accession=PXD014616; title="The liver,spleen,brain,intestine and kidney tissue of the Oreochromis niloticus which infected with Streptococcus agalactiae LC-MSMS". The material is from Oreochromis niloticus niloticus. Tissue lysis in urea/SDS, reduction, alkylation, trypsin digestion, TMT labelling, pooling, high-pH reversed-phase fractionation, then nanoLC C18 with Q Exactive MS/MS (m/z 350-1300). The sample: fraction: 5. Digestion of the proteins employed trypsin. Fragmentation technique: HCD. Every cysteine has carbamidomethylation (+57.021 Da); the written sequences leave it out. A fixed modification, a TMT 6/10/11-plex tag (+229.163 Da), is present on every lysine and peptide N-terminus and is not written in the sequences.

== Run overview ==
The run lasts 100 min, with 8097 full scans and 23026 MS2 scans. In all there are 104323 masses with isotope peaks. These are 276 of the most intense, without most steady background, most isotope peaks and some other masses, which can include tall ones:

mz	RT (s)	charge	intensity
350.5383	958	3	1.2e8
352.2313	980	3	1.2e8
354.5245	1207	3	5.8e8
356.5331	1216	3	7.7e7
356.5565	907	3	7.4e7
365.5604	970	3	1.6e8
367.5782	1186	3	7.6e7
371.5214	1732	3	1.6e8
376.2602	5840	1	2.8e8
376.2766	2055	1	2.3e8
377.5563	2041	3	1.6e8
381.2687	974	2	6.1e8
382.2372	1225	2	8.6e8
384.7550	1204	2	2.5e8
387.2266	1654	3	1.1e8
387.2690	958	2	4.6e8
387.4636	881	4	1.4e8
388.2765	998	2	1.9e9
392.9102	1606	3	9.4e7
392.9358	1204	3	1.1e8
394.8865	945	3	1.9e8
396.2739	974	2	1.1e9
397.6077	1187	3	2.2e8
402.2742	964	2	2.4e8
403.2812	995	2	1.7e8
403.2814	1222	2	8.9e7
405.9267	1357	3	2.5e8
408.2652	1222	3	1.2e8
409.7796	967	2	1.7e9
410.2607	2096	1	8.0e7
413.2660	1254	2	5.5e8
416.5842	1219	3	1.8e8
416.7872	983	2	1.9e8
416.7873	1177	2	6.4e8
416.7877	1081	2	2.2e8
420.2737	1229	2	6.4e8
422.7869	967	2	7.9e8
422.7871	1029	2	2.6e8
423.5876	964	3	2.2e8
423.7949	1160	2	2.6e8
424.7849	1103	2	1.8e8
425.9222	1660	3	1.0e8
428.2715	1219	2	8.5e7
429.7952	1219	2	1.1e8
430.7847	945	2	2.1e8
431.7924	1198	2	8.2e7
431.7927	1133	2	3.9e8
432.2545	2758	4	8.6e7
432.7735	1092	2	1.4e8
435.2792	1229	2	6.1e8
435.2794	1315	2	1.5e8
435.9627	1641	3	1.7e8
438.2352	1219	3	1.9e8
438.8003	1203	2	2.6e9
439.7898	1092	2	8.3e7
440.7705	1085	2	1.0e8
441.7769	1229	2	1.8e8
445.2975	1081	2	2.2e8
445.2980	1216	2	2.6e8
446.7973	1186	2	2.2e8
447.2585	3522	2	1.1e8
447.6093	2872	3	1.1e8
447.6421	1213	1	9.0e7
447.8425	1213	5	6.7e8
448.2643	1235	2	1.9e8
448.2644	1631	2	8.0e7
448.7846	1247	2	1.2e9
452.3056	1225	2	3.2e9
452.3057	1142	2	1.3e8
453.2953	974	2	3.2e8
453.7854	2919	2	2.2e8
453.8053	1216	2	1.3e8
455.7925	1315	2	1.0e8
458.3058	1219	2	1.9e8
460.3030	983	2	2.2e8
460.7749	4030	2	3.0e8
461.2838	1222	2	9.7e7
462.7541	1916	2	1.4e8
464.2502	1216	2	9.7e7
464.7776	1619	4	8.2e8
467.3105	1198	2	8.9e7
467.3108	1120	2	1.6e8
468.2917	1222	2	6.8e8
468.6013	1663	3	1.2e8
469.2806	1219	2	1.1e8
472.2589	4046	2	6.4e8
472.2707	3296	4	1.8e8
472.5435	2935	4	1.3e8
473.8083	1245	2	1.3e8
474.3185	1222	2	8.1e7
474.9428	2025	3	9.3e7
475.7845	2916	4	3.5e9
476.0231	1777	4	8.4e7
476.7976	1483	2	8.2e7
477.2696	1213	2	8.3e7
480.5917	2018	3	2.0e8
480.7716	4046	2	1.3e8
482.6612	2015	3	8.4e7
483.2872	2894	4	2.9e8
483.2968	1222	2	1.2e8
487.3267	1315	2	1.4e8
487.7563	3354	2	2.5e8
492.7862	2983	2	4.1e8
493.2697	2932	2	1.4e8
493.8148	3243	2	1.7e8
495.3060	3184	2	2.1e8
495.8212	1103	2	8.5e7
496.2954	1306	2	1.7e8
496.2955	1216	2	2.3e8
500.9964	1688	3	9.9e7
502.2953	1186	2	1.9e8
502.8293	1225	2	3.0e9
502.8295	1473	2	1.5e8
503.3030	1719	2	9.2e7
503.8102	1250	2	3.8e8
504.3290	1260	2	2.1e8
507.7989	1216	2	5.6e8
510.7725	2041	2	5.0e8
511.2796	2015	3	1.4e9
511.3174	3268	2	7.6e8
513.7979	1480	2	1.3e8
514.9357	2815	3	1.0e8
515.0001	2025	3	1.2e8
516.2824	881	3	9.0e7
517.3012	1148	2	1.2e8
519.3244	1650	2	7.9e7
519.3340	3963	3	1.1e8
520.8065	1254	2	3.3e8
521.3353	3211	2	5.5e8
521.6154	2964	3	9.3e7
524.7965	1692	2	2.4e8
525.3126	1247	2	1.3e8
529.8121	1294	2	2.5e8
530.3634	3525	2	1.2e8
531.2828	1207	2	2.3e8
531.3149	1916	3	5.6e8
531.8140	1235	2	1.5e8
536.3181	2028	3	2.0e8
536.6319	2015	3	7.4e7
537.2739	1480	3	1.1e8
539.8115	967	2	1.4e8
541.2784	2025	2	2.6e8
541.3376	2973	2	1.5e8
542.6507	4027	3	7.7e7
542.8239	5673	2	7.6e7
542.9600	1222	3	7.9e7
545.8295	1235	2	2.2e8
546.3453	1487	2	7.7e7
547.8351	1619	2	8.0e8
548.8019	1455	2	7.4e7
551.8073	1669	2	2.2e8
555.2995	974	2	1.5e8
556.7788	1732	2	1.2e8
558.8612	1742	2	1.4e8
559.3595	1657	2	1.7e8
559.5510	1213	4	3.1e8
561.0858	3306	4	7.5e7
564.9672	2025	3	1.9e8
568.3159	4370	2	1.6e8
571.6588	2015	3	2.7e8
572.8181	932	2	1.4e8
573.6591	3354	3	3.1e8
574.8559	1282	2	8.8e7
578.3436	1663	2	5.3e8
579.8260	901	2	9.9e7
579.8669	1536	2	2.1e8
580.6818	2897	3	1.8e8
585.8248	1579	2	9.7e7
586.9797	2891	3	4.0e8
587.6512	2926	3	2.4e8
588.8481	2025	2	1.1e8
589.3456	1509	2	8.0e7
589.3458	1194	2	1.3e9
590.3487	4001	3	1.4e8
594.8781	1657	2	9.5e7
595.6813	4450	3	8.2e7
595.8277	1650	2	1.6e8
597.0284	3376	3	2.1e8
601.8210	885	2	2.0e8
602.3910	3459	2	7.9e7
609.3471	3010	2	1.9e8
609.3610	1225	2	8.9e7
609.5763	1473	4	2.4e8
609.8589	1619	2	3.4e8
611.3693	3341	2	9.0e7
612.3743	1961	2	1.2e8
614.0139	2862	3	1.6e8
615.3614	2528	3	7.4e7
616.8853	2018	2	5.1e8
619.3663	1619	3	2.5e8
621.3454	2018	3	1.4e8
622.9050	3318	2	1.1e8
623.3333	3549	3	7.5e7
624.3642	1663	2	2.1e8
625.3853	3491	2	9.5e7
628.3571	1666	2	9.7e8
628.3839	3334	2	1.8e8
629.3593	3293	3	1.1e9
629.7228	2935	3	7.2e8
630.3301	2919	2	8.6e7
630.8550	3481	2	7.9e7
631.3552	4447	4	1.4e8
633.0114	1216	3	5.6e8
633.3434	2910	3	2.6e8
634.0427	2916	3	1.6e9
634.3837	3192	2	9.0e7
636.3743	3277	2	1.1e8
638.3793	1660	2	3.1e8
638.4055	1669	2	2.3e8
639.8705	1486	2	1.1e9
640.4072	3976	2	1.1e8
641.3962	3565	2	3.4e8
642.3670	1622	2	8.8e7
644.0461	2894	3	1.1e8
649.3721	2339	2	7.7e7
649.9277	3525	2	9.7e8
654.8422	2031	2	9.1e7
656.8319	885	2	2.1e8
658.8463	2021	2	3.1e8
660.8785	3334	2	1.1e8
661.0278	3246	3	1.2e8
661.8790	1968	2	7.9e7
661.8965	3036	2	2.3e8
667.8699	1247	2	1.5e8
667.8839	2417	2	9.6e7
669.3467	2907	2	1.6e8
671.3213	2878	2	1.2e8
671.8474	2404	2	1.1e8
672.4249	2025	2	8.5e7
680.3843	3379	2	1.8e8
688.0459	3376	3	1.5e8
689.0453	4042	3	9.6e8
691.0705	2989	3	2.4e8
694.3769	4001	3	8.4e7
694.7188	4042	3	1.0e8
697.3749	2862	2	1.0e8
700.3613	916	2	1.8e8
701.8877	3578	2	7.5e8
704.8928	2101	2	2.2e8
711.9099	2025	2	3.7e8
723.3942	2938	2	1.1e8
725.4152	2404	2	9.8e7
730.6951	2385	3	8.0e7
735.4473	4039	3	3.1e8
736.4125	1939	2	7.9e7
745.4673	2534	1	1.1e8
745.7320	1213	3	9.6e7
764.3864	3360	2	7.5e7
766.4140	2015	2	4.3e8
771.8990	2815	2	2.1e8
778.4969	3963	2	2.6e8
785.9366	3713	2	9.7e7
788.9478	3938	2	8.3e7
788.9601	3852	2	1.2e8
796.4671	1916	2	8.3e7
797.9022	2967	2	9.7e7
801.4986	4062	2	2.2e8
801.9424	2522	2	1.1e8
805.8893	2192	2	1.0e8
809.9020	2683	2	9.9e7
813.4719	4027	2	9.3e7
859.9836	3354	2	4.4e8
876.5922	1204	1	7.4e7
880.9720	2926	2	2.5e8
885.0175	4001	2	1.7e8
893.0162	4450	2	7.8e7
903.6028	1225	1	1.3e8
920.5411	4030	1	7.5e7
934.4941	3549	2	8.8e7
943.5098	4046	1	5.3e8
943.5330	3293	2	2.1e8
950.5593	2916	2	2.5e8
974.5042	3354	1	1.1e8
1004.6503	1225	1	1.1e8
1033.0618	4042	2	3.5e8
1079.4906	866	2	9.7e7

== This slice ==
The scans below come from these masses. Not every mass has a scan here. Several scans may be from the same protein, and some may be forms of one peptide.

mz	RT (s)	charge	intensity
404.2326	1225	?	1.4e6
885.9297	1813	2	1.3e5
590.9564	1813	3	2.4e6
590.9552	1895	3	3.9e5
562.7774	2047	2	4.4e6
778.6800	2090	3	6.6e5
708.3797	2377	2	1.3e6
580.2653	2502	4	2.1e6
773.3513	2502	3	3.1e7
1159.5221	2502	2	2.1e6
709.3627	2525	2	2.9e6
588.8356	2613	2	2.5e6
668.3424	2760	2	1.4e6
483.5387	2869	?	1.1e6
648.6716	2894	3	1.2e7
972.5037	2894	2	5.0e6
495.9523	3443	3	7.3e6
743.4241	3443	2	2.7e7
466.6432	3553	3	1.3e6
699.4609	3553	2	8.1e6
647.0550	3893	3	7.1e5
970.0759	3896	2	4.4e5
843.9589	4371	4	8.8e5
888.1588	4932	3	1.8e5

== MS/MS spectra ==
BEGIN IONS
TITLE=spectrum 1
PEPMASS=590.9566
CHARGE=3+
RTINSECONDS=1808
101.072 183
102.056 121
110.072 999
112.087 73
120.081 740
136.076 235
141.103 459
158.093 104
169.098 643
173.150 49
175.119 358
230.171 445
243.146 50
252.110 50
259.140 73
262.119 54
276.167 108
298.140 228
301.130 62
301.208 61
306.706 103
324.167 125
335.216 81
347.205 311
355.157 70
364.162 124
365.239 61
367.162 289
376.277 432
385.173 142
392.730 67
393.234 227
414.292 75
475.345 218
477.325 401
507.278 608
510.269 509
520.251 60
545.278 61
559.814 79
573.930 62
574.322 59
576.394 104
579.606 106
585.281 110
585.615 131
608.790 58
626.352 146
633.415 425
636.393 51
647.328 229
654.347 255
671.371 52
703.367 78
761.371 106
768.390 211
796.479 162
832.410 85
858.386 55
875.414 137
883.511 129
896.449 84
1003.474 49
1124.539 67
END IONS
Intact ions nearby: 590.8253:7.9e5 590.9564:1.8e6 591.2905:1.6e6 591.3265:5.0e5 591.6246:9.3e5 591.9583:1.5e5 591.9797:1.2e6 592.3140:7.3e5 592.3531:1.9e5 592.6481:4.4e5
Possible identities:
* YNFNQNNHYATR (secure, 99%)
Fragment annotation:
| m/z | ion |
|---|---|
| 110.07 | H immonium |
| 120.08 | F immonium |
| 507.28 | b2 |
| 510.27 | y4 |
| 230.17 | whole tag |
| 175.12 | y1 |
| 347.21 | y3 |
| 654.35 | b3 |
| 136.08 | Y immonium |
| 647.33 | y5 |
| 393.23 | b1 |
| 768.39 | b4 |
| 101.07 | Q immonium |
| 626.35 | a3 |
| 875.41 | y7 |
| 585.62 | p-17(3+) isotope |
| 324.17 | y5(2+) |
| 585.28 | p-17(3+) |
| 276.17 | y2 |
| 761.37 | y6 |
| 158.09 | y1-17 |
| 896.45 | b5 |
| 259.14 | y2-17 |
| 112.09 | R-17 immonium |
| 1124.54 | b7 |
| 301.13 | internal HY |
| 365.24 | a1 |
| 858.39 | y7-17 |
| 262.12 | internal NF |
| 252.11 | internal NH |
| 1003.47 | y8 |

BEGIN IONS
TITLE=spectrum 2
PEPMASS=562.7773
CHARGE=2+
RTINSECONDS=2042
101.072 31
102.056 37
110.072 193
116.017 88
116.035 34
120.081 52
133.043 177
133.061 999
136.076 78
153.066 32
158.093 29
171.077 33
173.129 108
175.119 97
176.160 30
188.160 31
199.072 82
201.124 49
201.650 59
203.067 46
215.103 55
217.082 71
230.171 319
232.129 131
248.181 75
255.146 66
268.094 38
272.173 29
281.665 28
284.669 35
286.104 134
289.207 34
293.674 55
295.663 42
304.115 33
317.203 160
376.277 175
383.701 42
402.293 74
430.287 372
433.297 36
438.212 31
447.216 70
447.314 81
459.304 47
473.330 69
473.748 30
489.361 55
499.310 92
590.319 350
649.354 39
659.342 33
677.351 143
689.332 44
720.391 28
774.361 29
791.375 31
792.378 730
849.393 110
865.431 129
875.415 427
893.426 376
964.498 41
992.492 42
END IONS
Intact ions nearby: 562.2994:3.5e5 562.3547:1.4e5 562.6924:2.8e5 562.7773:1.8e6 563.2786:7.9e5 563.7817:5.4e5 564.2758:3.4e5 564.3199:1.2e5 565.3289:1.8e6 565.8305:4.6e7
Possible identities:
* SICSDTVN (secure, 99%)
Fragment annotation:
| m/z | ion |
|---|---|
| 133.06 | y1 |
| 792.38 | b5 |
| 875.42 | b6-18 |
| 893.43 | b6 |
| 430.29 | b2 |
| 590.32 | b3 |
| 230.17 | whole tag |
| 133.04 | C(cam) immonium |
| 317.20 | b1 |
| 677.35 | b4 |
| 286.10 | internal SDT-18 |
| 232.13 | y2 |
| 865.43 | a6 |
| 173.13 | internal TV-28 |
| 199.07 | internal DT-18 |
| 402.29 | a2 |
| 217.08 | internal DT |
| 215.10 | y2-17 |
| 201.12 | internal TV |
| 203.07 | internal SD |
| 992.49 | b7 |
| 964.50 | a7 |
| 649.35 | a4 |
| 289.21 | a1 |
| 116.04 | y1-17 |
| 659.34 | b4-18 |
| 304.12 | internal SDT |
| 774.36 | b5-18 |

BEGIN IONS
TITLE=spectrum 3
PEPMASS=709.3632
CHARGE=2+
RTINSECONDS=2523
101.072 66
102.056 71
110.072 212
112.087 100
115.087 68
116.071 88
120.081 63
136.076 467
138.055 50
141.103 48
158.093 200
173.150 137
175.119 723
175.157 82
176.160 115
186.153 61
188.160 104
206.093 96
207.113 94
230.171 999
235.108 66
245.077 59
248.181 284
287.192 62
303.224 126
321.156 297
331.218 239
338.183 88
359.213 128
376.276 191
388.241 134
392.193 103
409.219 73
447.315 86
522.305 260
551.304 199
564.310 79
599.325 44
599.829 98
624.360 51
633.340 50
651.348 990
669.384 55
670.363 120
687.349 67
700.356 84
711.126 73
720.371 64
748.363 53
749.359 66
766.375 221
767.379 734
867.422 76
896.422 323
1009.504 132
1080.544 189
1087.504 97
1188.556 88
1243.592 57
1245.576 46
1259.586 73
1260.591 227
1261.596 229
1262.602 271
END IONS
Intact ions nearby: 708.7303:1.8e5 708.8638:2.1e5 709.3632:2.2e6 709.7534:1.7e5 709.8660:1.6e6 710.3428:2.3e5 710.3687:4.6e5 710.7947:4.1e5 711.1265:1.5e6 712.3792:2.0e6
Possible identities:
* TGYTN(deam)ELAYR (secure, 99%)
Fragment annotation:
| m/z | ion |
|---|---|
| 230.17 | whole tag |
| 651.35 | y5 |
| 767.38 | b5 |
| 175.12 | y1 |
| 136.08 | Y immonium |
| 896.42 | b6 |
| 321.16 | y2-17 |
| 522.31 | y4 |
| 331.22 | b1 |
| 766.38 | y6 |
| 158.09 | y1-17 |
| 551.30 | b3 |
| 1080.54 | b8 |
| 388.24 | b2 |
| 1009.50 | b7 |
| 303.22 | a1 |
| 392.19 | y3-17 |
| 112.09 | R-17 immonium |
| 1087.50 | y9 |
| 207.11 | internal AY-28 |
| 338.18 | y2 |
| 700.36 | p-18(2+) |
| 867.42 | y7 |
| 409.22 | y3 |
| 102.06 | E immonium |
| 235.11 | internal AY |
| 245.08 | internal N(deam)E |
| 748.36 | y6-18 |
| 633.34 | y5-18 |

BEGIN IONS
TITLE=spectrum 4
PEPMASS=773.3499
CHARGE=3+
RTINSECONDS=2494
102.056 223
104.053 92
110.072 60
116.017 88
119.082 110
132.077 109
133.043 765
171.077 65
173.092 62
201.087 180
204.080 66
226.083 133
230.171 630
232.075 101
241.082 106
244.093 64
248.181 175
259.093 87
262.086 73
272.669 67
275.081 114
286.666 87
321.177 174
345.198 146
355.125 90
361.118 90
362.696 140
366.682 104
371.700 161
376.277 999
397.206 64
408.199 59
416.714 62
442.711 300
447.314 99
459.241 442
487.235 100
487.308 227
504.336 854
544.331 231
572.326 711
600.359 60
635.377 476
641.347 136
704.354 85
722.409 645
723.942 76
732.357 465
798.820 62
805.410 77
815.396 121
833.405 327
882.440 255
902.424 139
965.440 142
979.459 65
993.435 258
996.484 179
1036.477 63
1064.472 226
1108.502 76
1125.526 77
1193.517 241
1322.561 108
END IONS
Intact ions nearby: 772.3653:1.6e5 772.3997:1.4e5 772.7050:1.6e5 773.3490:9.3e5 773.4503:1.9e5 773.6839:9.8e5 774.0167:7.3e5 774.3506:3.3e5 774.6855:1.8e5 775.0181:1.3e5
Possible identities:
* DNICTCAEENCSMQK (secure, 99%)
Fragment annotation:
| m/z | ion |
|---|---|
| 376.28 | y1 |
| 504.34 | y2 |
| 133.04 | C(cam) immonium |
| 572.33 | b3 |
| 722.41 | y4 |
| 230.17 | whole tag |
| 635.38 | y3 |
| 732.36 | b4 |
| 459.24 | b2 |
| 833.41 | b5 |
| 993.44 | b6 |
| 882.44 | y5 |
| 1193.52 | b8 |
| 544.33 | a3 |
| 487.31 | y2-17 |
| 1064.47 | b7 |
| 102.06 | E immonium |
| 201.09 | internal AE |
| 996.48 | y6 |
| 345.20 | b1 |
| 965.44 | a6 |
| 226.08 | internal EN-18 |
| 815.40 | b5-18 |
| 275.08 | internal NC |
| 1322.56 | b9 |
| 241.08 | internal EE-18 |
| 232.08 | internal CA |
| 104.05 | M immonium |
| 361.12 | internal CAE |
| 259.09 | internal EE |
| 1125.53 | y7 |
| 805.41 | a5 |
| 1108.50 | y7-17 |
| 262.09 | internal CT |
| 204.08 | internal CA-28 |
| 979.46 | y6-17 |
| 244.09 | internal EN |
| 1036.48 | a7 |
| 173.09 | internal AE-28 |

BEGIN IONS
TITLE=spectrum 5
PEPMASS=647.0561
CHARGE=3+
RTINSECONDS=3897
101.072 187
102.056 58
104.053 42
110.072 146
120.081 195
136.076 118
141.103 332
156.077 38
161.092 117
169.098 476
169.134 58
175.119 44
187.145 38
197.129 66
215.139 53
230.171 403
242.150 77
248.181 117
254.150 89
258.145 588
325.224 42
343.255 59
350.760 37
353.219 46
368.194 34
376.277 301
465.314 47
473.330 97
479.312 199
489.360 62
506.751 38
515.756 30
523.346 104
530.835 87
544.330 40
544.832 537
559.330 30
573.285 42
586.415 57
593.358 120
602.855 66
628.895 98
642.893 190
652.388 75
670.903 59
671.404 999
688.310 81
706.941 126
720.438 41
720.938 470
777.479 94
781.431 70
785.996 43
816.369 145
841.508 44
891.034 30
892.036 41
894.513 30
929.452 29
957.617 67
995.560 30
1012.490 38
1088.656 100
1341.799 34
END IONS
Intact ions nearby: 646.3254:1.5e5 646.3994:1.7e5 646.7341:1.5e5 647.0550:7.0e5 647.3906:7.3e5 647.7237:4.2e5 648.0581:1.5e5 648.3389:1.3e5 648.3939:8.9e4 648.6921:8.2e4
Possible identities:
* IKQEMPVGVLQPAA (secure, 99%)
Fragment annotation:
| m/z | ion |
|---|---|
| 671.40 | b8(2+) |
| 258.15 | y3 |
| 544.83 | b5(2+) |
| 169.10 | internal PA |
| 720.94 | b9(2+) |
| 230.17 | whole tag |
| 141.10 | internal PA-28 |
| 479.31 | b4(2+) |
| 642.89 | b7(2+) |
| 101.07 | Q immonium |
| 593.36 | b6(2+) |
| 161.09 | y2 |
| 1088.66 | b5 |
| 777.48 | b10(2+) |
| 254.15 | internal PVG |
| 242.15 | internal LQ |
| 957.62 | b4 |
| 197.13 | internal PV |
| 343.26 | b1 |
| 169.13 | internal PV-28 |
| 102.06 | E immonium |
| 353.22 | internal PVGV |
| 841.51 | b11(2+) |
| 104.05 | M immonium |
| 350.76 | b2(2+) |
| 1341.80 | b8 |
| 368.19 | y4-18 |

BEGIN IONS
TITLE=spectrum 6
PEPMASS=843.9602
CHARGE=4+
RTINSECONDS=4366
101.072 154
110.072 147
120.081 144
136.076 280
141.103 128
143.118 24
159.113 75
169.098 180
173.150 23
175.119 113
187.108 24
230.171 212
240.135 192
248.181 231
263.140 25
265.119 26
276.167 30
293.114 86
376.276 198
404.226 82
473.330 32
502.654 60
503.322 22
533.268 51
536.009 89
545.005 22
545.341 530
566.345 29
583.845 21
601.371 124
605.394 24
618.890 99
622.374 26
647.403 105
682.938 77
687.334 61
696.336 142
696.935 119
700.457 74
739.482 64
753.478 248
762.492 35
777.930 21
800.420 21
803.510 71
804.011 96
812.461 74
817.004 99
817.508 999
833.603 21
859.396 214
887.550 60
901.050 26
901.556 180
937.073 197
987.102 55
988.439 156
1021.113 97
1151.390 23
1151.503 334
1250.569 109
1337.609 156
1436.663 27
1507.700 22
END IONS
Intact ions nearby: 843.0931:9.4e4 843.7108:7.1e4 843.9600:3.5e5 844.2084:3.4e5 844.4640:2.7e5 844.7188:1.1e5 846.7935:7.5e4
Possible identities:
* IKQEM(ox)PVGVLQPAAVSVYEYYEQTR (probable, 90%)
Fragment annotation:
| m/z | ion |
|---|---|
| 1151.50 | y8 |
| 136.08 | Y immonium |
| 859.40 | y6 |
| 230.17 | whole tag |
| 240.14 | internal PAA |
| 988.44 | y7 |
| 1337.61 | y10 |
| 101.07 | Q immonium |
| 696.34 | y5 |
| 175.12 | y1 |
| 1250.57 | y9 |
| 404.23 | y3 |
| 533.27 | y4 |
| 276.17 | y2 |
| 1436.66 | y11 |
| 1507.70 | y12 |

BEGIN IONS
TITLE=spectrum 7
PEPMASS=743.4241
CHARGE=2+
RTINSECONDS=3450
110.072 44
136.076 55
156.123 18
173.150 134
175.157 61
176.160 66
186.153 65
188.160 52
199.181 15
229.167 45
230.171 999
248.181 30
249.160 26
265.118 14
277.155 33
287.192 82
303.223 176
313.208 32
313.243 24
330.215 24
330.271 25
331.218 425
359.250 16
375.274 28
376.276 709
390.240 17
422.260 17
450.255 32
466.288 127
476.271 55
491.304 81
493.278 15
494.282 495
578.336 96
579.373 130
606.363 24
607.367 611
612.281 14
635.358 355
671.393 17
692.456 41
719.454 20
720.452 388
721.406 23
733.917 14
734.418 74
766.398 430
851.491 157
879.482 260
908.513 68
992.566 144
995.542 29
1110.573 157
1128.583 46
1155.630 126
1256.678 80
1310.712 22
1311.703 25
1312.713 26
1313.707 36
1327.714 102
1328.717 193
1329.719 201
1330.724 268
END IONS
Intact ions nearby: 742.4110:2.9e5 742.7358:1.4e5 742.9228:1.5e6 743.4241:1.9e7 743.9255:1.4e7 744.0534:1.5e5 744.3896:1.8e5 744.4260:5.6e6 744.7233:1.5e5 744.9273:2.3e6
Possible identities:
* TYLIMGSDK (secure, 99%)
Fragment annotation:
| m/z | ion |
|---|---|
| 230.17 | whole tag |
| 376.28 | y1 |
| 607.37 | b3 |
| 494.28 | b2 |
| 766.40 | y5 |
| 331.22 | b1 |
| 720.45 | b4 |
| 635.36 | y4 |
| 879.48 | y6 |
| 303.22 | a1 |
| 1110.57 | b8 |
| 851.49 | b5 |
| 992.57 | y7 |
| 579.37 | a3 |
| 466.29 | a2 |
| 1155.63 | y8 |
| 578.34 | y3 |
| 491.30 | y2 |
| 734.42 | p-18(2+) |
| 908.51 | b6 |
| 136.08 | Y immonium |
| 476.27 | b2-18 |
| 692.46 | a4 |
| 277.16 | internal YL |
| 995.54 | b7 |
| 249.16 | internal YL-28 |
| 390.24 | internal YLI |
| 359.25 | y1-17 |

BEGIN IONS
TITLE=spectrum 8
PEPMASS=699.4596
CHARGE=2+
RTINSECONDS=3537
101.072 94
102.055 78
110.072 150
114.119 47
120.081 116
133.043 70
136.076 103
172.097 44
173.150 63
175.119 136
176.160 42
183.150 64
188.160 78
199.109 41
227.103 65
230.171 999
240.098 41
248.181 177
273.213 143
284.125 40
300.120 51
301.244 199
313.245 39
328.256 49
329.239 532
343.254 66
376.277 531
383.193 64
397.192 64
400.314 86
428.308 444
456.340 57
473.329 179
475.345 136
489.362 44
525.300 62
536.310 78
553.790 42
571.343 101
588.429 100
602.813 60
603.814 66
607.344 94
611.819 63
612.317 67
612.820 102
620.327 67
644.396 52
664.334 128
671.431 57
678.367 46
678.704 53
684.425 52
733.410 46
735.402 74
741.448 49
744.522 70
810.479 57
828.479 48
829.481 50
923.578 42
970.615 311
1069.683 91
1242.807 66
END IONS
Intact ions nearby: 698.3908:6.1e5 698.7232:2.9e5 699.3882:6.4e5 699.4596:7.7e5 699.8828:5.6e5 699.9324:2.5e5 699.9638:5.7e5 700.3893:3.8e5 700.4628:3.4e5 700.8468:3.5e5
Possible identities:
* VVPEGVLVK (secure, 99%)
Fragment annotation:
| m/z | ion |
|---|---|
| 230.17 | whole tag |
| 329.24 | b1 |
| 376.28 | y1 |
| 428.31 | b2 |
| 970.62 | y7 |
| 301.24 | a1 |
| 475.35 | y2 |
| 588.43 | y3 |
| 1069.68 | y8 |
| 400.31 | a2 |
| 102.06 | E immonium |
| 744.52 | y5 |
| 383.19 | internal VPEG |
| 923.58 | b7 |
| 284.13 | internal PEG |
Likely interfering peptide: VNQIGSVTESIQACK, 3+, precursor 698.06. Ions: y2 536.31, b3 571.34, y3 607.34, b4 684.43, y4 735.40, b5 741.45, b6 828.48

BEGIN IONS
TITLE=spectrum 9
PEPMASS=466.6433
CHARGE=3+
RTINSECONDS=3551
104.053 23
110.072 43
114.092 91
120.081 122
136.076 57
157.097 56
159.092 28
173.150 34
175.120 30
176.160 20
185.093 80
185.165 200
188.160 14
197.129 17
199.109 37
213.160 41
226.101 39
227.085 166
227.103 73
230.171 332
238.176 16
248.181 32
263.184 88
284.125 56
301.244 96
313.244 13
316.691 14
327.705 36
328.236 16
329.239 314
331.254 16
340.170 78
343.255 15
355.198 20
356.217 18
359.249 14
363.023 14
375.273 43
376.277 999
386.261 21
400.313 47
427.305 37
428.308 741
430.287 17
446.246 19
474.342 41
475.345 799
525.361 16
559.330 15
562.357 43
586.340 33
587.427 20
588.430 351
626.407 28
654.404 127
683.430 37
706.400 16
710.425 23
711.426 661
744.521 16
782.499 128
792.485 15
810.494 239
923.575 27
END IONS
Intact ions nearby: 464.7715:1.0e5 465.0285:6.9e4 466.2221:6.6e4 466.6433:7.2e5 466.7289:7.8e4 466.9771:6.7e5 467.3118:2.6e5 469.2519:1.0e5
The same neutral mass as scan 8, in a different charge state and at about the same time. Recurring here: scan 8's b1, b2, b7, y1, y2, y3 and y5.
Possible identities:
* VVPEGVLVK (secure, 99%)
Fragment annotation:
| m/z | ion |
|---|---|
| 376.28 | y1 |
| 475.35 | y2 |
| 428.31 | b2 |
| 711.43 | b5 |
| 588.43 | y3 |
| 230.17 | whole tag |
| 329.24 | b1 |
| 810.49 | b6 |
| 185.17 | internal VL-28 |
| 782.50 | a6 |
| 654.40 | b4 |
| 301.24 | a1 |
| 227.10 | internal PE |
| 157.10 | internal GV |
| 284.13 | internal PEG |
| 400.31 | a2 |
| 213.16 | internal VL |
| 199.11 | internal PE-28 |
| 683.43 | a5 |
| 626.41 | a4 |
| 923.58 | b7 |
| 197.13 | internal VP |
| 238.18 | y2(2+) |
| 744.52 | y5 |
| 525.36 | b3 |
| 792.49 | b6-18 |
| 359.25 | y1-17 |

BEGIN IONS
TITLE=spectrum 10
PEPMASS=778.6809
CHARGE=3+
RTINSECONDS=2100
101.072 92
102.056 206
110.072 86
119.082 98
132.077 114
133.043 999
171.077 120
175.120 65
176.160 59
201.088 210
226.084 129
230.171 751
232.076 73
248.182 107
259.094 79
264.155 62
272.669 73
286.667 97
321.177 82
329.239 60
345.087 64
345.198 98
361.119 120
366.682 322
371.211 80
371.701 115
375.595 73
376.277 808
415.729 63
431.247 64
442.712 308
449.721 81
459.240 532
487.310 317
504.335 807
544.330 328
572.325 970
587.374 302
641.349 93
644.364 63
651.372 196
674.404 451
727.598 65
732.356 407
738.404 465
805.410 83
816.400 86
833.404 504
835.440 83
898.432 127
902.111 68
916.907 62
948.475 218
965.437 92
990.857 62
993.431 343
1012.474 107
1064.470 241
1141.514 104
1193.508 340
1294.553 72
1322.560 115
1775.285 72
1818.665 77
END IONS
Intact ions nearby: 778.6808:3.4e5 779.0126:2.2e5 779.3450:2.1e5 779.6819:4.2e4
Compared with scan 4, this peptide measures about 15.99 Da heavier. Shared peaks include scan 4's b4, b5, b6, b7, b8, b9, y1 and y2. Shifted by that mass: that scan's y3 to 651.37, y4 to 738.40, y5 to 898.43, y6 to 1012.47, y7 to 1141.51.
Possible identities:
* DNICTCAEENCSM(ox)QK (secure, 99%)
Fragment annotation:
| m/z | ion |
|---|---|
| 133.04 | C(cam) immonium |
| 572.33 | b3 |
| 376.28 | y1 |
| 504.34 | y2 |
| 230.17 | whole tag |
| 459.24 | b2 |
| 833.40 | b5 |
| 738.40 | y4 |
| 674.40 | y4-64 |
| 732.36 | b4 |
| 993.43 | b6 |
| 1193.51 | b8 |
| 544.33 | a3 |
| 487.31 | y2-17 |
| 587.37 | y3-64 |
| 1064.47 | b7 |
| 948.48 | y6-64 |
| 201.09 | internal AE |
| 102.06 | E immonium |
| 651.37 | y3 |
| 898.43 | y5 |
| 361.12 | internal CAE |
| 1322.56 | b9 |
| 1012.47 | y6 |
| 1141.51 | y7 |
| 345.20 | b1 |
| 101.07 | Q immonium |
| 965.44 | a6 |
| 805.41 | a5 |
| 449.72 | y5(2+) |
| 259.09 | internal EE |
| 232.08 | internal CA |
| 431.25 | a2 |

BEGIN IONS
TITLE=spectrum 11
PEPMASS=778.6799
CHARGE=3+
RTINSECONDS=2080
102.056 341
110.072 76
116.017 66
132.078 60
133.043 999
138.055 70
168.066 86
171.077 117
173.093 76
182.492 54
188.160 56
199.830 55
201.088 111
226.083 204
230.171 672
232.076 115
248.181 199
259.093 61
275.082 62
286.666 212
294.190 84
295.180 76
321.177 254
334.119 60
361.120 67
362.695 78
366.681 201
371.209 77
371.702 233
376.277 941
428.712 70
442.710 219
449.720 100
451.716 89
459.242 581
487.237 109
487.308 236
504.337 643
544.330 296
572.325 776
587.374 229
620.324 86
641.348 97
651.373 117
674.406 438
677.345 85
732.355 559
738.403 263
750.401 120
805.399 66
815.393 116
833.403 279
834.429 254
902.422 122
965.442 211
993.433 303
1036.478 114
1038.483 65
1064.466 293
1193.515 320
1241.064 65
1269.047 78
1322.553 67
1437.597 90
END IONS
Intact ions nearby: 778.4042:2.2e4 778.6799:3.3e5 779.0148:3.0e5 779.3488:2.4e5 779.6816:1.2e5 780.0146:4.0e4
Same precursor as scan 10 and at about the same time. Shared peaks include scan 10's b7, b8, b9, y1, y2, y3, y4 and y5(2+).
Possible identities:
* DNICTCAEENCSM(ox)QK (secure, 99%)
Fragment annotation:
| m/z | ion |
|---|---|
| 133.04 | C(cam) immonium |
| 376.28 | y1 |
| 572.33 | b3 |
| 230.17 | whole tag |
| 504.34 | y2 |
| 459.24 | b2 |
| 732.36 | b4 |
| 674.41 | y4-64 |
| 102.06 | E immonium |
| 1193.52 | b8 |
| 993.43 | b6 |
| 544.33 | a3 |
| 1064.47 | b7 |
| 833.40 | b5 |
| 738.40 | y4 |
| 487.31 | y2-17 |
| 587.37 | y3-64 |
| 965.44 | a6 |
| 651.37 | y3 |
| 815.39 | b5-18 |
| 232.08 | internal CA |
| 1036.48 | a7 |
| 201.09 | internal AE |
| 449.72 | y5(2+) |
| 173.09 | internal AE-28 |
| 1322.55 | b9 |
| 361.12 | internal CAE |
| 275.08 | internal NC |
| 259.09 | internal EE |

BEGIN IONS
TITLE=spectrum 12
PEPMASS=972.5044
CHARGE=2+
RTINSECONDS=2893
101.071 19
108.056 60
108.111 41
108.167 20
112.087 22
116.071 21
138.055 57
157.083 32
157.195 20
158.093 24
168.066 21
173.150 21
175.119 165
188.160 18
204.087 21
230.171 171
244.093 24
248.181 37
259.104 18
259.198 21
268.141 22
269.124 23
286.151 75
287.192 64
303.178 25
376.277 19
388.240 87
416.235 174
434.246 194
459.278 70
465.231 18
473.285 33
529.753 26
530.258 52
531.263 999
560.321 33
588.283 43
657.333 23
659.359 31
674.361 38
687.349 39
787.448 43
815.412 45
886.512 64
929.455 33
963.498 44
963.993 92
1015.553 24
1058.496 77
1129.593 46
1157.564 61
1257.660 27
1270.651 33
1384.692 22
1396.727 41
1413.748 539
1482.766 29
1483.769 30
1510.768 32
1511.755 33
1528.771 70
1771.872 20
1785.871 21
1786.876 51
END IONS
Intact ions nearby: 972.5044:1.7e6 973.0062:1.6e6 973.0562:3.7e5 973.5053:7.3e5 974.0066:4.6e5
Possible identities:
* GEN(deam)GVQNEVLNSGIQR (secure, 99%)
Fragment annotation:
| m/z | ion |
|---|---|
| 531.26 | b3 |
| 1413.75 | y13 |
| 416.24 | b2 |
| 230.17 | whole tag |
| 175.12 | y1 |
| 963.99 | p-17(2+) |
| 388.24 | a2 |
| 1058.50 | b8 |
| 286.15 | y2-17 |
| 287.19 | b1 |
| 886.51 | y8 |
| 1157.56 | b9 |
| 1129.59 | y10 |
| 815.41 | b6 |
| 963.50 | p-18(2+) |
| 787.45 | y7 |
| 588.28 | b4 |
| 1396.73 | y13-17 |
| 687.35 | b5 |
| 674.36 | y6 |
| 1511.76 | y14-17 |
| 473.29 | y4 |
| 929.46 | b7 |
| 560.32 | y5 |
| 1270.65 | b10 |
| 1510.77 | y14-18 |
| 659.36 | a5 |
| 1257.66 | y11 |
| 303.18 | y2 |
| 1015.55 | y9 |
| 158.09 | y1-17 |
| 244.09 | internal NE |
| 657.33 | y6-17 |
| 1384.69 | b11 |
| 112.09 | R-17 immonium |
| 259.20 | a1 |
| 101.07 | Q immonium |
| 259.10 | internal NSG |

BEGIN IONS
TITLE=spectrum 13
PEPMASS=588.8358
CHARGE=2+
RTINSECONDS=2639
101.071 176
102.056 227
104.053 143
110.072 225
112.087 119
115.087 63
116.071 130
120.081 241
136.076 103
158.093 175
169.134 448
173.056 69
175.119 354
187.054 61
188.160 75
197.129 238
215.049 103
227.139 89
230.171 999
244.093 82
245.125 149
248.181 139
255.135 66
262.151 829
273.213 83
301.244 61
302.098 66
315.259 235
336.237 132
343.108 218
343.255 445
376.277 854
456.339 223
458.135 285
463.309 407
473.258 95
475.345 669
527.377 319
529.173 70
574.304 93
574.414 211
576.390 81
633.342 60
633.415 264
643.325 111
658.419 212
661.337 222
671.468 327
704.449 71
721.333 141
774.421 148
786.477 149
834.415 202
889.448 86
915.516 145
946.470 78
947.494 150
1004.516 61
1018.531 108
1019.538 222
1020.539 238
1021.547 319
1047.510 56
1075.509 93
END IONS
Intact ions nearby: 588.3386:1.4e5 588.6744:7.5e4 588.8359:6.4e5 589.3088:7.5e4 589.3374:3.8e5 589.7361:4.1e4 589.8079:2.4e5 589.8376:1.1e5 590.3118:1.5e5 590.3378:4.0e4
Possible identities:
* LIAMQESR (secure, 99%)
Fragment annotation:
| m/z | ion |
|---|---|
| 230.17 | whole tag |
| 262.15 | y2 |
| 343.26 | b1 |
| 175.12 | y1 |
| 527.38 | b3 |
| 315.26 | a1 |
| 102.06 | E immonium |
| 456.34 | b2 |
| 658.42 | b4 |
| 834.42 | y7 |
| 101.07 | Q immonium |
| 158.09 | y1-17 |
| 245.13 | y2-17 |
| 786.48 | b5 |
| 915.52 | b6 |
| 104.05 | M immonium |
| 721.33 | y6 |
| 112.09 | R-17 immonium |

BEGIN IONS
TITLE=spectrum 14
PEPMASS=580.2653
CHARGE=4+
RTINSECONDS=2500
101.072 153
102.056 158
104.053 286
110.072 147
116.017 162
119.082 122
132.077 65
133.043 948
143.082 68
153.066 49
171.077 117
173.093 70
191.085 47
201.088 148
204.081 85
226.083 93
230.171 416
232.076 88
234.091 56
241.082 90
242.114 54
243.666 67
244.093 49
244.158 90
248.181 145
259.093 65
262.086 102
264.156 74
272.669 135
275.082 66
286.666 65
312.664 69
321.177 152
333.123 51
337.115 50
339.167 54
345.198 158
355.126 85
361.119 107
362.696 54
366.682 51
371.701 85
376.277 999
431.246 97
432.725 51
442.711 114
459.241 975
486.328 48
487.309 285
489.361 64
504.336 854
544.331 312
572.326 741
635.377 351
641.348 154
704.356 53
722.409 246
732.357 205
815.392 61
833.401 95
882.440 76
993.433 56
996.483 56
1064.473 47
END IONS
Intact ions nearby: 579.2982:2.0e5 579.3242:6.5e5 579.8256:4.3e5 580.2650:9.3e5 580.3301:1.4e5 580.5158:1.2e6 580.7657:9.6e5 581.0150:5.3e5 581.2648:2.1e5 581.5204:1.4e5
The same neutral mass as scan 4, at another charge and at about the same time. Recurring here: that scan's b6, b7, y1, y2, y3, y4, y5 and y6.
Possible identities:
* DNICTCAEENCSMQK (secure, 99%)
Fragment annotation:
| m/z | ion |
|---|---|
| 376.28 | y1 |
| 459.24 | b2 |
| 133.04 | C(cam) immonium |
| 504.34 | y2 |
| 572.33 | b3 |
| 230.17 | whole tag |
| 635.38 | y3 |
| 544.33 | a3 |
| 104.05 | M immonium |
| 487.31 | y2-17 |
| 722.41 | y4 |
| 732.36 | b4 |
| 102.06 | E immonium |
| 345.20 | b1 |
| 101.07 | Q immonium |
| 201.09 | internal AE |
| 361.12 | internal CAE |
| 262.09 | internal CT |
| 431.25 | a2 |
| 833.40 | b5 |
| 226.08 | internal EN-18 |
| 244.16 | y2-17(2+) |
| 241.08 | internal EE-18 |
| 232.08 | internal CA |
| 204.08 | internal CA-28 |
| 882.44 | y5 |
| 173.09 | internal AE-28 |
| 275.08 | internal NC |
| 259.09 | internal EE |
| 815.39 | b5-18 |
| 993.43 | b6 |
| 996.48 | y6 |
| 234.09 | internal CT-28 |
| 333.12 | internal TCA |
| 244.09 | internal EN |
| 486.33 | y2-18 |
| 1064.47 | b7 |

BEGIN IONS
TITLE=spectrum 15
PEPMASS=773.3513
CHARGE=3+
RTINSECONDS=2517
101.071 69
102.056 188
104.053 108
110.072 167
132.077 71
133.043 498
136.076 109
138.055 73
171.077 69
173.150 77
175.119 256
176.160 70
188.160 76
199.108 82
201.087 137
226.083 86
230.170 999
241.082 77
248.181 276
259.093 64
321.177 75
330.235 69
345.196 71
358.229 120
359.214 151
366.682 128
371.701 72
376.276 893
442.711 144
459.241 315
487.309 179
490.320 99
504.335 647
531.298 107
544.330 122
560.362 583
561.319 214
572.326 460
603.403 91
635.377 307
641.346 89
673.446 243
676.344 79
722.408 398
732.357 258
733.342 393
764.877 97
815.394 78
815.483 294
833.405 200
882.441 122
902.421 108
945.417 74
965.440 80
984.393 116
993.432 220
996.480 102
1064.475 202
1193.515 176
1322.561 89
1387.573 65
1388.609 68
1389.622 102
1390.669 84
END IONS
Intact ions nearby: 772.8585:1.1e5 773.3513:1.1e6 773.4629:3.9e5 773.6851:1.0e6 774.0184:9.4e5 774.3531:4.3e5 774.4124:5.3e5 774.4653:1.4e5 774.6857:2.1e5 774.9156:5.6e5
The same neutral mass as scan 14, at another charge and at about the same time. The peaks in common include scan 14's b6, b7, y1, y2, y3, y4, y5 and y6.
Possible identities:
* DNICTCAEENCSMQK (secure, 99%)
Fragment annotation:
| m/z | ion |
|---|---|
| 230.17 | whole tag |
| 376.28 | y1 |
| 504.34 | y2 |
| 133.04 | C(cam) immonium |
| 572.33 | b3 |
| 722.41 | y4 |
| 459.24 | b2 |
| 635.38 | y3 |
| 732.36 | b4 |
| 993.43 | b6 |
| 1064.48 | b7 |
| 833.41 | b5 |
| 102.06 | E immonium |
| 487.31 | y2-17 |
| 1193.52 | b8 |
| 201.09 | internal AE |
| 544.33 | a3 |
| 882.44 | y5 |
| 104.05 | M immonium |
| 996.48 | y6 |
| 1322.56 | b9 |
| 965.44 | a6 |
| 815.39 | b5-18 |
| 241.08 | internal EE-18 |
| 345.20 | b1 |
| 101.07 | Q immonium |
| 259.09 | internal EE |

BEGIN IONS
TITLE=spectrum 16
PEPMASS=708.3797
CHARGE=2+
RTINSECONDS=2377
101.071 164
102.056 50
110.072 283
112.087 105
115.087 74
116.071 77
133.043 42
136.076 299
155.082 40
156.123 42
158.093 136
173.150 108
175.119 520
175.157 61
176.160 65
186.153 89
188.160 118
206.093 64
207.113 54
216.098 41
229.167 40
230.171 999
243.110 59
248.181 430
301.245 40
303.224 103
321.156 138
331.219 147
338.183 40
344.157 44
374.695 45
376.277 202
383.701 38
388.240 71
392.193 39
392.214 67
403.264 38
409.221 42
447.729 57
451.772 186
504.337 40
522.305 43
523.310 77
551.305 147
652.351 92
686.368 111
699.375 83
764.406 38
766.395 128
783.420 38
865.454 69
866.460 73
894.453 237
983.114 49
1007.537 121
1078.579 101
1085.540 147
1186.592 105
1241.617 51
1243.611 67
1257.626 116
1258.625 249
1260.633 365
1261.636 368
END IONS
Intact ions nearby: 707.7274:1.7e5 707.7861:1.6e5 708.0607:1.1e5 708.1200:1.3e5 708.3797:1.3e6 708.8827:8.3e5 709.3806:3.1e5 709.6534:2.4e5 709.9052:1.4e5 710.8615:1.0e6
Possible identities:
* TGYTNQLAYR (secure, 99%)
Fragment annotation:
| m/z | ion |
|---|---|
| 230.17 | whole tag |
| 175.12 | y1 |
| 136.08 | Y immonium |
| 894.45 | b6 |
| 101.07 | Q immonium |
| 551.31 | b3 |
| 331.22 | b1 |
| 1085.54 | y9 |
| 321.16 | y2-17 |
| 158.09 | y1-17 |
| 766.40 | b5 |
| 1007.54 | b7 |
| 112.09 | R-17 immonium |
| 303.22 | a1 |
| 1078.58 | b8 |
| 652.35 | b4 |
| 699.38 | p-18(2+) |
| 523.31 | a3 |
| 866.46 | a6 |
| 388.24 | b2 |
| 865.45 | y7 |
| 344.16 | internal TNQ |
| 522.31 | y4 |
| 409.22 | y3 |
| 338.18 | y2 |
| 392.19 | y3-17 |
| 764.41 | y6 |

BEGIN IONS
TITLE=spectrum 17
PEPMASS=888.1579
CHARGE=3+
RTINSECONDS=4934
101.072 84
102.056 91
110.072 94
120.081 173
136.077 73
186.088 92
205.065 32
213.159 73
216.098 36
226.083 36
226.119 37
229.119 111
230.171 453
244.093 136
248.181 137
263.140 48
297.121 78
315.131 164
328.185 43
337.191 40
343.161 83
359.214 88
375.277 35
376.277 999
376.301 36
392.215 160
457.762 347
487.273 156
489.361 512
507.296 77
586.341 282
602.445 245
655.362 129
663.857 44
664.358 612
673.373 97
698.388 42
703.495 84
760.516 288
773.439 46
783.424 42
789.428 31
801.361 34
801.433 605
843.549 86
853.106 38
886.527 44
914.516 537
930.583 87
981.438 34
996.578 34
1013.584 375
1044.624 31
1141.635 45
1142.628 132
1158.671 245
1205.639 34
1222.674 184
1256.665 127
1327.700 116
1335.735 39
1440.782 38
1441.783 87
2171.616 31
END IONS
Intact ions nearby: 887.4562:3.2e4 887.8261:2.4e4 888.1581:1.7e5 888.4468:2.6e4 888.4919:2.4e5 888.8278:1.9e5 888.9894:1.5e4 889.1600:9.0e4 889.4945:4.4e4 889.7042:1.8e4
Possible identities:
* EQVSQLVENAIGGNSM(ox)GTLIK (secure, 99%)
Fragment annotation:
| m/z | ion |
|---|---|
| 376.28 | y1 |
| 801.43 | b5 |
| 914.52 | b6 |
| 489.36 | y2 |
| 230.17 | whole tag |
| 1013.58 | b7 |
| 760.52 | y5 |
| 586.34 | b3 |
| 1158.67 | y10-64 |
| 602.45 | y3 |
| 1222.67 | y10 |
| 315.13 | internal ENA |
| 487.27 | b2 |
| 244.09 | internal EN |
| 1142.63 | b8 |
| 655.36 | b4-18 |
| 1256.67 | b9 |
| 1327.70 | b10 |
| 229.12 | internal VE |
| 673.37 | b4 |
| 186.09 | internal NA |
| 102.06 | E immonium |
| 359.21 | b1 |
| 930.58 | y7-64 |
| 843.55 | y6-64 |
| 703.50 | y4 |
| 101.07 | Q immonium |
| 343.16 | internal VEN |
| 297.12 | internal ENA-18 |
| 213.16 | internal LV |
| 773.44 | a5 |
| 886.53 | a6 |
| 783.42 | b5-18 |
| 1440.78 | b11 |
| 226.08 | internal EN-18 |
| 216.10 | internal SQ |
| 1205.64 | y10-17 |
| 205.07 | internal M(ox)G |
| 1044.62 | y8-64 |

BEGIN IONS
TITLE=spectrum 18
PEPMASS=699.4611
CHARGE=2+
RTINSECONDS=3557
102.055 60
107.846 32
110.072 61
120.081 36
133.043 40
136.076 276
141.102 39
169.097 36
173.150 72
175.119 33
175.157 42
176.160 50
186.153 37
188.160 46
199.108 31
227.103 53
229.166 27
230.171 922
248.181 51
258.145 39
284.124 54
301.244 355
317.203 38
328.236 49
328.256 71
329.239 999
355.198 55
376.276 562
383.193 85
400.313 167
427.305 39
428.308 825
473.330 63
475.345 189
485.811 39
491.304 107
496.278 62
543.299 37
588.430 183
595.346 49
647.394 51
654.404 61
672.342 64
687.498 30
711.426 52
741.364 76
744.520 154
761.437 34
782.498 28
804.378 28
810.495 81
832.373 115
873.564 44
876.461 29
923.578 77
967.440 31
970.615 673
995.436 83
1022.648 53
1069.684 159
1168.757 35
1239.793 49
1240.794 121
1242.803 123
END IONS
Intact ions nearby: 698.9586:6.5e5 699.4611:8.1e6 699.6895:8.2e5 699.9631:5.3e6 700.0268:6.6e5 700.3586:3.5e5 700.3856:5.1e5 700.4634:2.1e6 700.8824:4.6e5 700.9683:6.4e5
Same neutral mass as scan 9, at another charge and at about the same time. The peaks in common include that scan's b4, b5, b6, b7, y1, y2, y3 and y5.
Possible identities:
* VVPEGVLVK (secure, 99%)
Fragment annotation:
| m/z | ion |
|---|---|
| 329.24 | b1 |
| 230.17 | whole tag |
| 428.31 | b2 |
| 970.62 | y7 |
| 376.28 | y1 |
| 301.24 | a1 |
| 475.35 | y2 |
| 588.43 | y3 |
| 400.31 | a2 |
| 1069.68 | y8 |
| 744.52 | y5 |
| 383.19 | internal VPEG |
| 810.50 | b6 |
| 923.58 | b7 |
| 496.28 | internal PEGVL |
| 654.40 | b4 |
| 102.06 | E immonium |
| 284.12 | internal PEG |
| 1022.65 | b8 |
| 227.10 | internal PE |
| 711.43 | b5 |
| 595.35 | internal PEGVLV |
| 873.56 | y6 |
| 485.81 | y7(2+) |
| 199.11 | internal PE-28 |
| 687.50 | y4 |
| 782.50 | a6 |

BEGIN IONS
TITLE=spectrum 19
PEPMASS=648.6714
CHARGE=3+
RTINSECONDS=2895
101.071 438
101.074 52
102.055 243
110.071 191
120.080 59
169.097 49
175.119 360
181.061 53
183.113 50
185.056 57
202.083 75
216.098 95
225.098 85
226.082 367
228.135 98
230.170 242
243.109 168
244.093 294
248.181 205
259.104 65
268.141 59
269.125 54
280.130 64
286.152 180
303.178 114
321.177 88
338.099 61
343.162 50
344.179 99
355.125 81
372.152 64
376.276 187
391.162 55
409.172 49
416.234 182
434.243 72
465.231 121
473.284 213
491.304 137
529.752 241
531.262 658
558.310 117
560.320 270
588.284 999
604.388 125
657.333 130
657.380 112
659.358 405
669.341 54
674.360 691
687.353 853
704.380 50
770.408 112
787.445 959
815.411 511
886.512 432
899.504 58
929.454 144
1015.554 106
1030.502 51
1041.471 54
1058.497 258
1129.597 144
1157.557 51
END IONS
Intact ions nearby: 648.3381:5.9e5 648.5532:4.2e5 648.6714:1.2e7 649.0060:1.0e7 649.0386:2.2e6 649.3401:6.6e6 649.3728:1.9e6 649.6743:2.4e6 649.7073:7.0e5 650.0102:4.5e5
Same neutral mass as scan 12, at another charge and at about the same time. Shared peaks include scan 12's y2, y4, y5, y6, y7, y8, y9 and y10.
Possible identities:
* GEN(deam)GVQNEVLNSGIQR (secure, 99%)
Fragment annotation:
| m/z | ion |
|---|---|
| 588.28 | b4 |
| 787.45 | y7 |
| 687.35 | b5 |
| 674.36 | y6 |
| 531.26 | b3 |
| 815.41 | b6 |
| 101.07 | Q immonium |
| 886.51 | y8 |
| 659.36 | a5 |
| 226.08 | internal NE-18 |
| 175.12 | y1 |
| 244.09 | internal NE |
| 560.32 | y5 |
| 1058.50 | b8 |
| 102.06 | E immonium |
| 230.17 | whole tag |
| 473.28 | y4 |
| 416.23 | b2 |
| 286.15 | y2-17 |
| 243.11 | internal QN |
| 1129.60 | y10 |
| 929.45 | b7 |
| 657.33 | y6-17 |
| 303.18 | y2 |
| 1015.55 | y9 |
| 228.14 | internal VQ |
| 216.10 | internal NE-28 |
| 202.08 | internal NS |
| 259.10 | internal NSG |
| 372.15 | internal QNE |
| 669.34 | b5-18 |
| 1041.47 | b8-17 |
| 1157.56 | b9 |
| 1030.50 | a8 |
| 343.16 | internal NEV |

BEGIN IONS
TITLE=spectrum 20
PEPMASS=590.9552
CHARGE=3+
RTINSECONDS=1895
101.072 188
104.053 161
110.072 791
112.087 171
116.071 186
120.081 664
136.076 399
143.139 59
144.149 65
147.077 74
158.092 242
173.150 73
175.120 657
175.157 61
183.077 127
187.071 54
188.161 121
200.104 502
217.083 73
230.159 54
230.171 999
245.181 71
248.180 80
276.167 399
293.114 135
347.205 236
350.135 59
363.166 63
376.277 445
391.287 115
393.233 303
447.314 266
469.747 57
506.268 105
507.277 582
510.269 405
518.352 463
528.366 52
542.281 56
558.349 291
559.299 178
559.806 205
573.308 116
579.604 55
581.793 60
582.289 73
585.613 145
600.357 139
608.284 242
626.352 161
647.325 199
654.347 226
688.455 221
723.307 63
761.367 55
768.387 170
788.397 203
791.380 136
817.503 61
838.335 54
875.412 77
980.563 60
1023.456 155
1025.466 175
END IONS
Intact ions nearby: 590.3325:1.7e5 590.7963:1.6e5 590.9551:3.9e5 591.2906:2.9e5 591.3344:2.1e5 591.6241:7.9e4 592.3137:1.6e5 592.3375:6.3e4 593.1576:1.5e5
The same precursor as scan 1. Recurring here: that scan's b4, y1, y2, y3, y4, y5, y6 and y7.
Possible identities:
* YNFNQNNHYATR (secure, 99%)
Fragment annotation:
| m/z | ion |
|---|---|
| 230.17 | whole tag |
| 110.07 | H immonium |
| 120.08 | F immonium |
| 175.12 | y1 |
| 507.28 | b2 |
| 510.27 | y4 |
| 136.08 | Y immonium |
| 276.17 | y2 |
| 393.23 | b1 |
| 158.09 | y1-17 |
| 347.21 | y3 |
| 654.35 | b3 |
| 647.33 | y5 |
| 101.07 | Q immonium |
| 112.09 | R-17 immonium |
| 768.39 | b4 |
| 626.35 | a3 |
| 875.41 | y7 |
| 761.37 | y6 |

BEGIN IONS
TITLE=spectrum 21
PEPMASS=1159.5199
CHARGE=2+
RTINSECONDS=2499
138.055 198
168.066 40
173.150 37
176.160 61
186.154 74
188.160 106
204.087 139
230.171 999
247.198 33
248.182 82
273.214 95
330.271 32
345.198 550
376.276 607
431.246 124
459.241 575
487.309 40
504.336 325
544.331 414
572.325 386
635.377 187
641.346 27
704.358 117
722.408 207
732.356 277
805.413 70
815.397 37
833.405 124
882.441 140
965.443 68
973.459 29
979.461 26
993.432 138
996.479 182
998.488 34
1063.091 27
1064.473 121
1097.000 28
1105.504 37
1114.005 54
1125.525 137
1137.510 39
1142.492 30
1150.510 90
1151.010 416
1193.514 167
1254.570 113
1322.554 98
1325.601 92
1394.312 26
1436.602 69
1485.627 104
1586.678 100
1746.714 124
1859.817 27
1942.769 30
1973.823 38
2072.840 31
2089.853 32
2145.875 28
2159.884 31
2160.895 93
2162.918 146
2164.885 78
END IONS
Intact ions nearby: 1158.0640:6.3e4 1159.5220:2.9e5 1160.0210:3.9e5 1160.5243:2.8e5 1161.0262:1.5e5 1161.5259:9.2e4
Same neutral mass as scan 4, in a different charge state and at about the same time. Shared peaks include that scan's b9, y1, y2, y3, y4, y5, y6 and y7.
Possible identities:
* DNICTCAEENCSMQK (secure, 99%)
Fragment annotation:
| m/z | ion |
|---|---|
| 230.17 | whole tag |
| 376.28 | y1 |
| 459.24 | b2 |
| 345.20 | b1 |
| 1151.01 | p-17(2+) |
| 544.33 | a3 |
| 572.33 | b3 |
| 504.34 | y2 |
| 732.36 | b4 |
| 722.41 | y4 |
| 635.38 | y3 |
| 996.48 | y6 |
| 1193.51 | b8 |
| 882.44 | y5 |
| 993.43 | b6 |
| 1125.53 | y7 |
| 431.25 | a2 |
| 833.41 | b5 |
| 1746.71 | y12 |
| 1064.47 | b7 |
| 704.36 | a4 |
| 1254.57 | y8 |
| 1485.63 | y10 |
| 1586.68 | y11 |
| 1322.55 | b9 |
| 1325.60 | y9 |
| 1150.51 | p-18(2+) |
| 805.41 | a5 |
| 1436.60 | b10 |
| 965.44 | a6 |
| 487.31 | y2-17 |
| 815.40 | b5-18 |
| 1942.77 | b14 |
| 1859.82 | y13 |
| 979.46 | y6-17 |

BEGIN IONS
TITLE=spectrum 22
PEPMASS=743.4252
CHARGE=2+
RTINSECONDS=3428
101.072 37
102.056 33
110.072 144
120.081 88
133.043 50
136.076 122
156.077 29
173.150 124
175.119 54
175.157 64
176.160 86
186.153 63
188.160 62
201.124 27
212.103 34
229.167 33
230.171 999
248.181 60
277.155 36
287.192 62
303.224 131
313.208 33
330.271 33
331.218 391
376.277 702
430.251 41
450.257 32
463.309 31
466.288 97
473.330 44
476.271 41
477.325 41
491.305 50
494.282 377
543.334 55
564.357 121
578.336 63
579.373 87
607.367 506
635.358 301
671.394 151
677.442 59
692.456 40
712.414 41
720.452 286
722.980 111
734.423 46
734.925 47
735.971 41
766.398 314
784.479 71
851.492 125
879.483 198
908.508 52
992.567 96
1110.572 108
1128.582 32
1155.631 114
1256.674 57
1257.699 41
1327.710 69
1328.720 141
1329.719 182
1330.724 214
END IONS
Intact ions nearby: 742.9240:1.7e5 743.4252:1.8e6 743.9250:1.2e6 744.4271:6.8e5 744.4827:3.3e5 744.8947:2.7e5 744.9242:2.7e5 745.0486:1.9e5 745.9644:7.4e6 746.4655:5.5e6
Same precursor as scan 7 and at about the same time. Recurring here: that scan's y1, y2, y3, y4, y5, y6, y7 and y8.
Possible identities:
* TYLIMGSDK (secure, 99%)
Fragment annotation:
| m/z | ion |
|---|---|
| 230.17 | whole tag |
| 376.28 | y1 |
| 607.37 | b3 |
| 331.22 | b1 |
| 494.28 | b2 |
| 766.40 | y5 |
| 635.36 | y4 |
| 720.45 | b4 |
| 879.48 | y6 |
| 303.22 | a1 |
| 851.49 | b5 |
| 136.08 | Y immonium |
| 1155.63 | y8 |
| 1110.57 | b8 |
| 466.29 | a2 |
| 992.57 | y7 |
| 579.37 | a3 |
| 578.34 | y3 |
| 908.51 | b6 |
| 491.31 | y2 |
| 734.93 | p-18(2+) isotope |
| 734.42 | p-18(2+) |
| 476.27 | b2-18 |
| 692.46 | a4 |
| 277.16 | internal YL |

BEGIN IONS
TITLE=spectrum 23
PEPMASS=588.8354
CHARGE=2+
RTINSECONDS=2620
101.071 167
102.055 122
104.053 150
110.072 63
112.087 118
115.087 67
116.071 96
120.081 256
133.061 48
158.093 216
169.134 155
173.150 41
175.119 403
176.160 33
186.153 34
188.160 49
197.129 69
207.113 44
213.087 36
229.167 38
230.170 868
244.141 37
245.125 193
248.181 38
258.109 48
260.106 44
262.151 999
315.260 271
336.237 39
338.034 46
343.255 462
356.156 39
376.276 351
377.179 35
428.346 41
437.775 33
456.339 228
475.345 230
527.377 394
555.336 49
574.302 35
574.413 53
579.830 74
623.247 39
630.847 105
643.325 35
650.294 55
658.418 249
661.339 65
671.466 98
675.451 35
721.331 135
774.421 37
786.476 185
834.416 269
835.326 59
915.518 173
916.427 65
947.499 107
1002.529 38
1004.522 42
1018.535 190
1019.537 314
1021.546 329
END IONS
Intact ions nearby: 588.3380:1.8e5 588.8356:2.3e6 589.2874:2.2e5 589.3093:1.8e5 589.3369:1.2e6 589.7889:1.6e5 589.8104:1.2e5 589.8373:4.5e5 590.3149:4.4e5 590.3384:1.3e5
The same precursor as scan 13 and at about the same time. Recurring here: scan 13's b3, b4, b5, b6, y1, y2, y6 and y7.
Possible identities:
* LIAMQESR (secure, 99%)
Fragment annotation:
| m/z | ion |
|---|---|
| 262.15 | y2 |
| 230.17 | whole tag |
| 343.26 | b1 |
| 175.12 | y1 |
| 527.38 | b3 |
| 315.26 | a1 |
| 834.42 | y7 |
| 658.42 | b4 |
| 456.34 | b2 |
| 158.09 | y1-17 |
| 245.13 | y2-17 |
| 786.48 | b5 |
| 915.52 | b6 |
| 101.07 | Q immonium |
| 104.05 | M immonium |
| 721.33 | y6 |
| 102.06 | E immonium |
| 112.09 | R-17 immonium |
| 579.83 | p-18(2+) |
| 650.29 | y5 |
| 258.11 | internal QE |
| 260.11 | internal MQ |
| 428.35 | a2 |
| 244.14 | y2-18 |

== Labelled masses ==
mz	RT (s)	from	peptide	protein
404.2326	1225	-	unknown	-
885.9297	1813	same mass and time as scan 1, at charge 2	YNFNQNNHYATR	Complement C3 (A0A669BCM3)
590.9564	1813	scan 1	YNFNQNNHYATR	Complement C3 (A0A669BCM3)
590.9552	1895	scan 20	YNFNQNNHYATR	Complement C3 (A0A669BCM3)
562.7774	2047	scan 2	SICSDTVN	Complement C3 (A0A669BCM3)
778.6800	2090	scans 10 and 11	DNICTCAEENCSM(ox)QK	Complement C3 (A0A669BCM3)
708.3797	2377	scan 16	TGYTNQLAYR	Complement C3 (A0A669BCM3)
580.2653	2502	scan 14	DNICTCAEENCSMQK	Complement C3 (A0A669BCM3)
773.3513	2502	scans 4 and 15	DNICTCAEENCSMQK	Complement C3 (A0A669BCM3)
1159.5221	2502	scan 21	DNICTCAEENCSMQK	Complement C3 (A0A669BCM3)
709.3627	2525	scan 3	TGYTN(deam)ELAYR	Complement C3 (A0A669BCM3) (or a close relative)
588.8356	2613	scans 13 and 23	LIAMQESR	Complement C3 (A0A669BCM3)
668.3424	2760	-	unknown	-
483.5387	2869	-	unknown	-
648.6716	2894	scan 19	GEN(deam)GVQNEVLNSGIQR	Complement C3 (A0A669BCM3)
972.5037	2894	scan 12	GEN(deam)GVQNEVLNSGIQR	Complement C3 (A0A669BCM3)
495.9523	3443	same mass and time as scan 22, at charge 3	TYLIMGSDK	Complement C3 (A0A669BCM3)
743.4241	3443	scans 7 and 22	TYLIMGSDK	Complement C3 (A0A669BCM3)
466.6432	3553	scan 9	VVPEGVLVK	Complement C3 (A0A669BCM3)
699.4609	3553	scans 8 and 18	VVPEGVLVK	Complement C3 (A0A669BCM3)
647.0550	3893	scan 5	IKQEMPVGVLQPAA	Complement C3 (A0A669BCM3)
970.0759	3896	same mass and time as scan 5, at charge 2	IKQEMPVGVLQPAA	Complement C3 (A0A669BCM3)
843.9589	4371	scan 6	IKQEM(ox)PVGVLQPAAVSVYEYYEQTR	Complement C3 (A0A669BCM3)
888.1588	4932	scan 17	EQVSQLVENAIGGNSM(ox)GTLIK	Complement C3 (A0A669BCM3)

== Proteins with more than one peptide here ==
- Scans 1, 2, 3, 4, 5, 6, 7, 8, 9, 10, 11, 12, 13, 14, 15, 16, 17, 18, 19, 20, 21, 22 and 23: 12 peptides of Complement C3 (LOC100700974, A0A669BCM3). These scans cover residues 923-931, 944-959, 978-998, 1044-1053, 1140-1155, 1298-1309, 1450-1474, 1494-1508 and 1591-1599 of its 1655 residues. 1 of the peptides could also come from a close relative.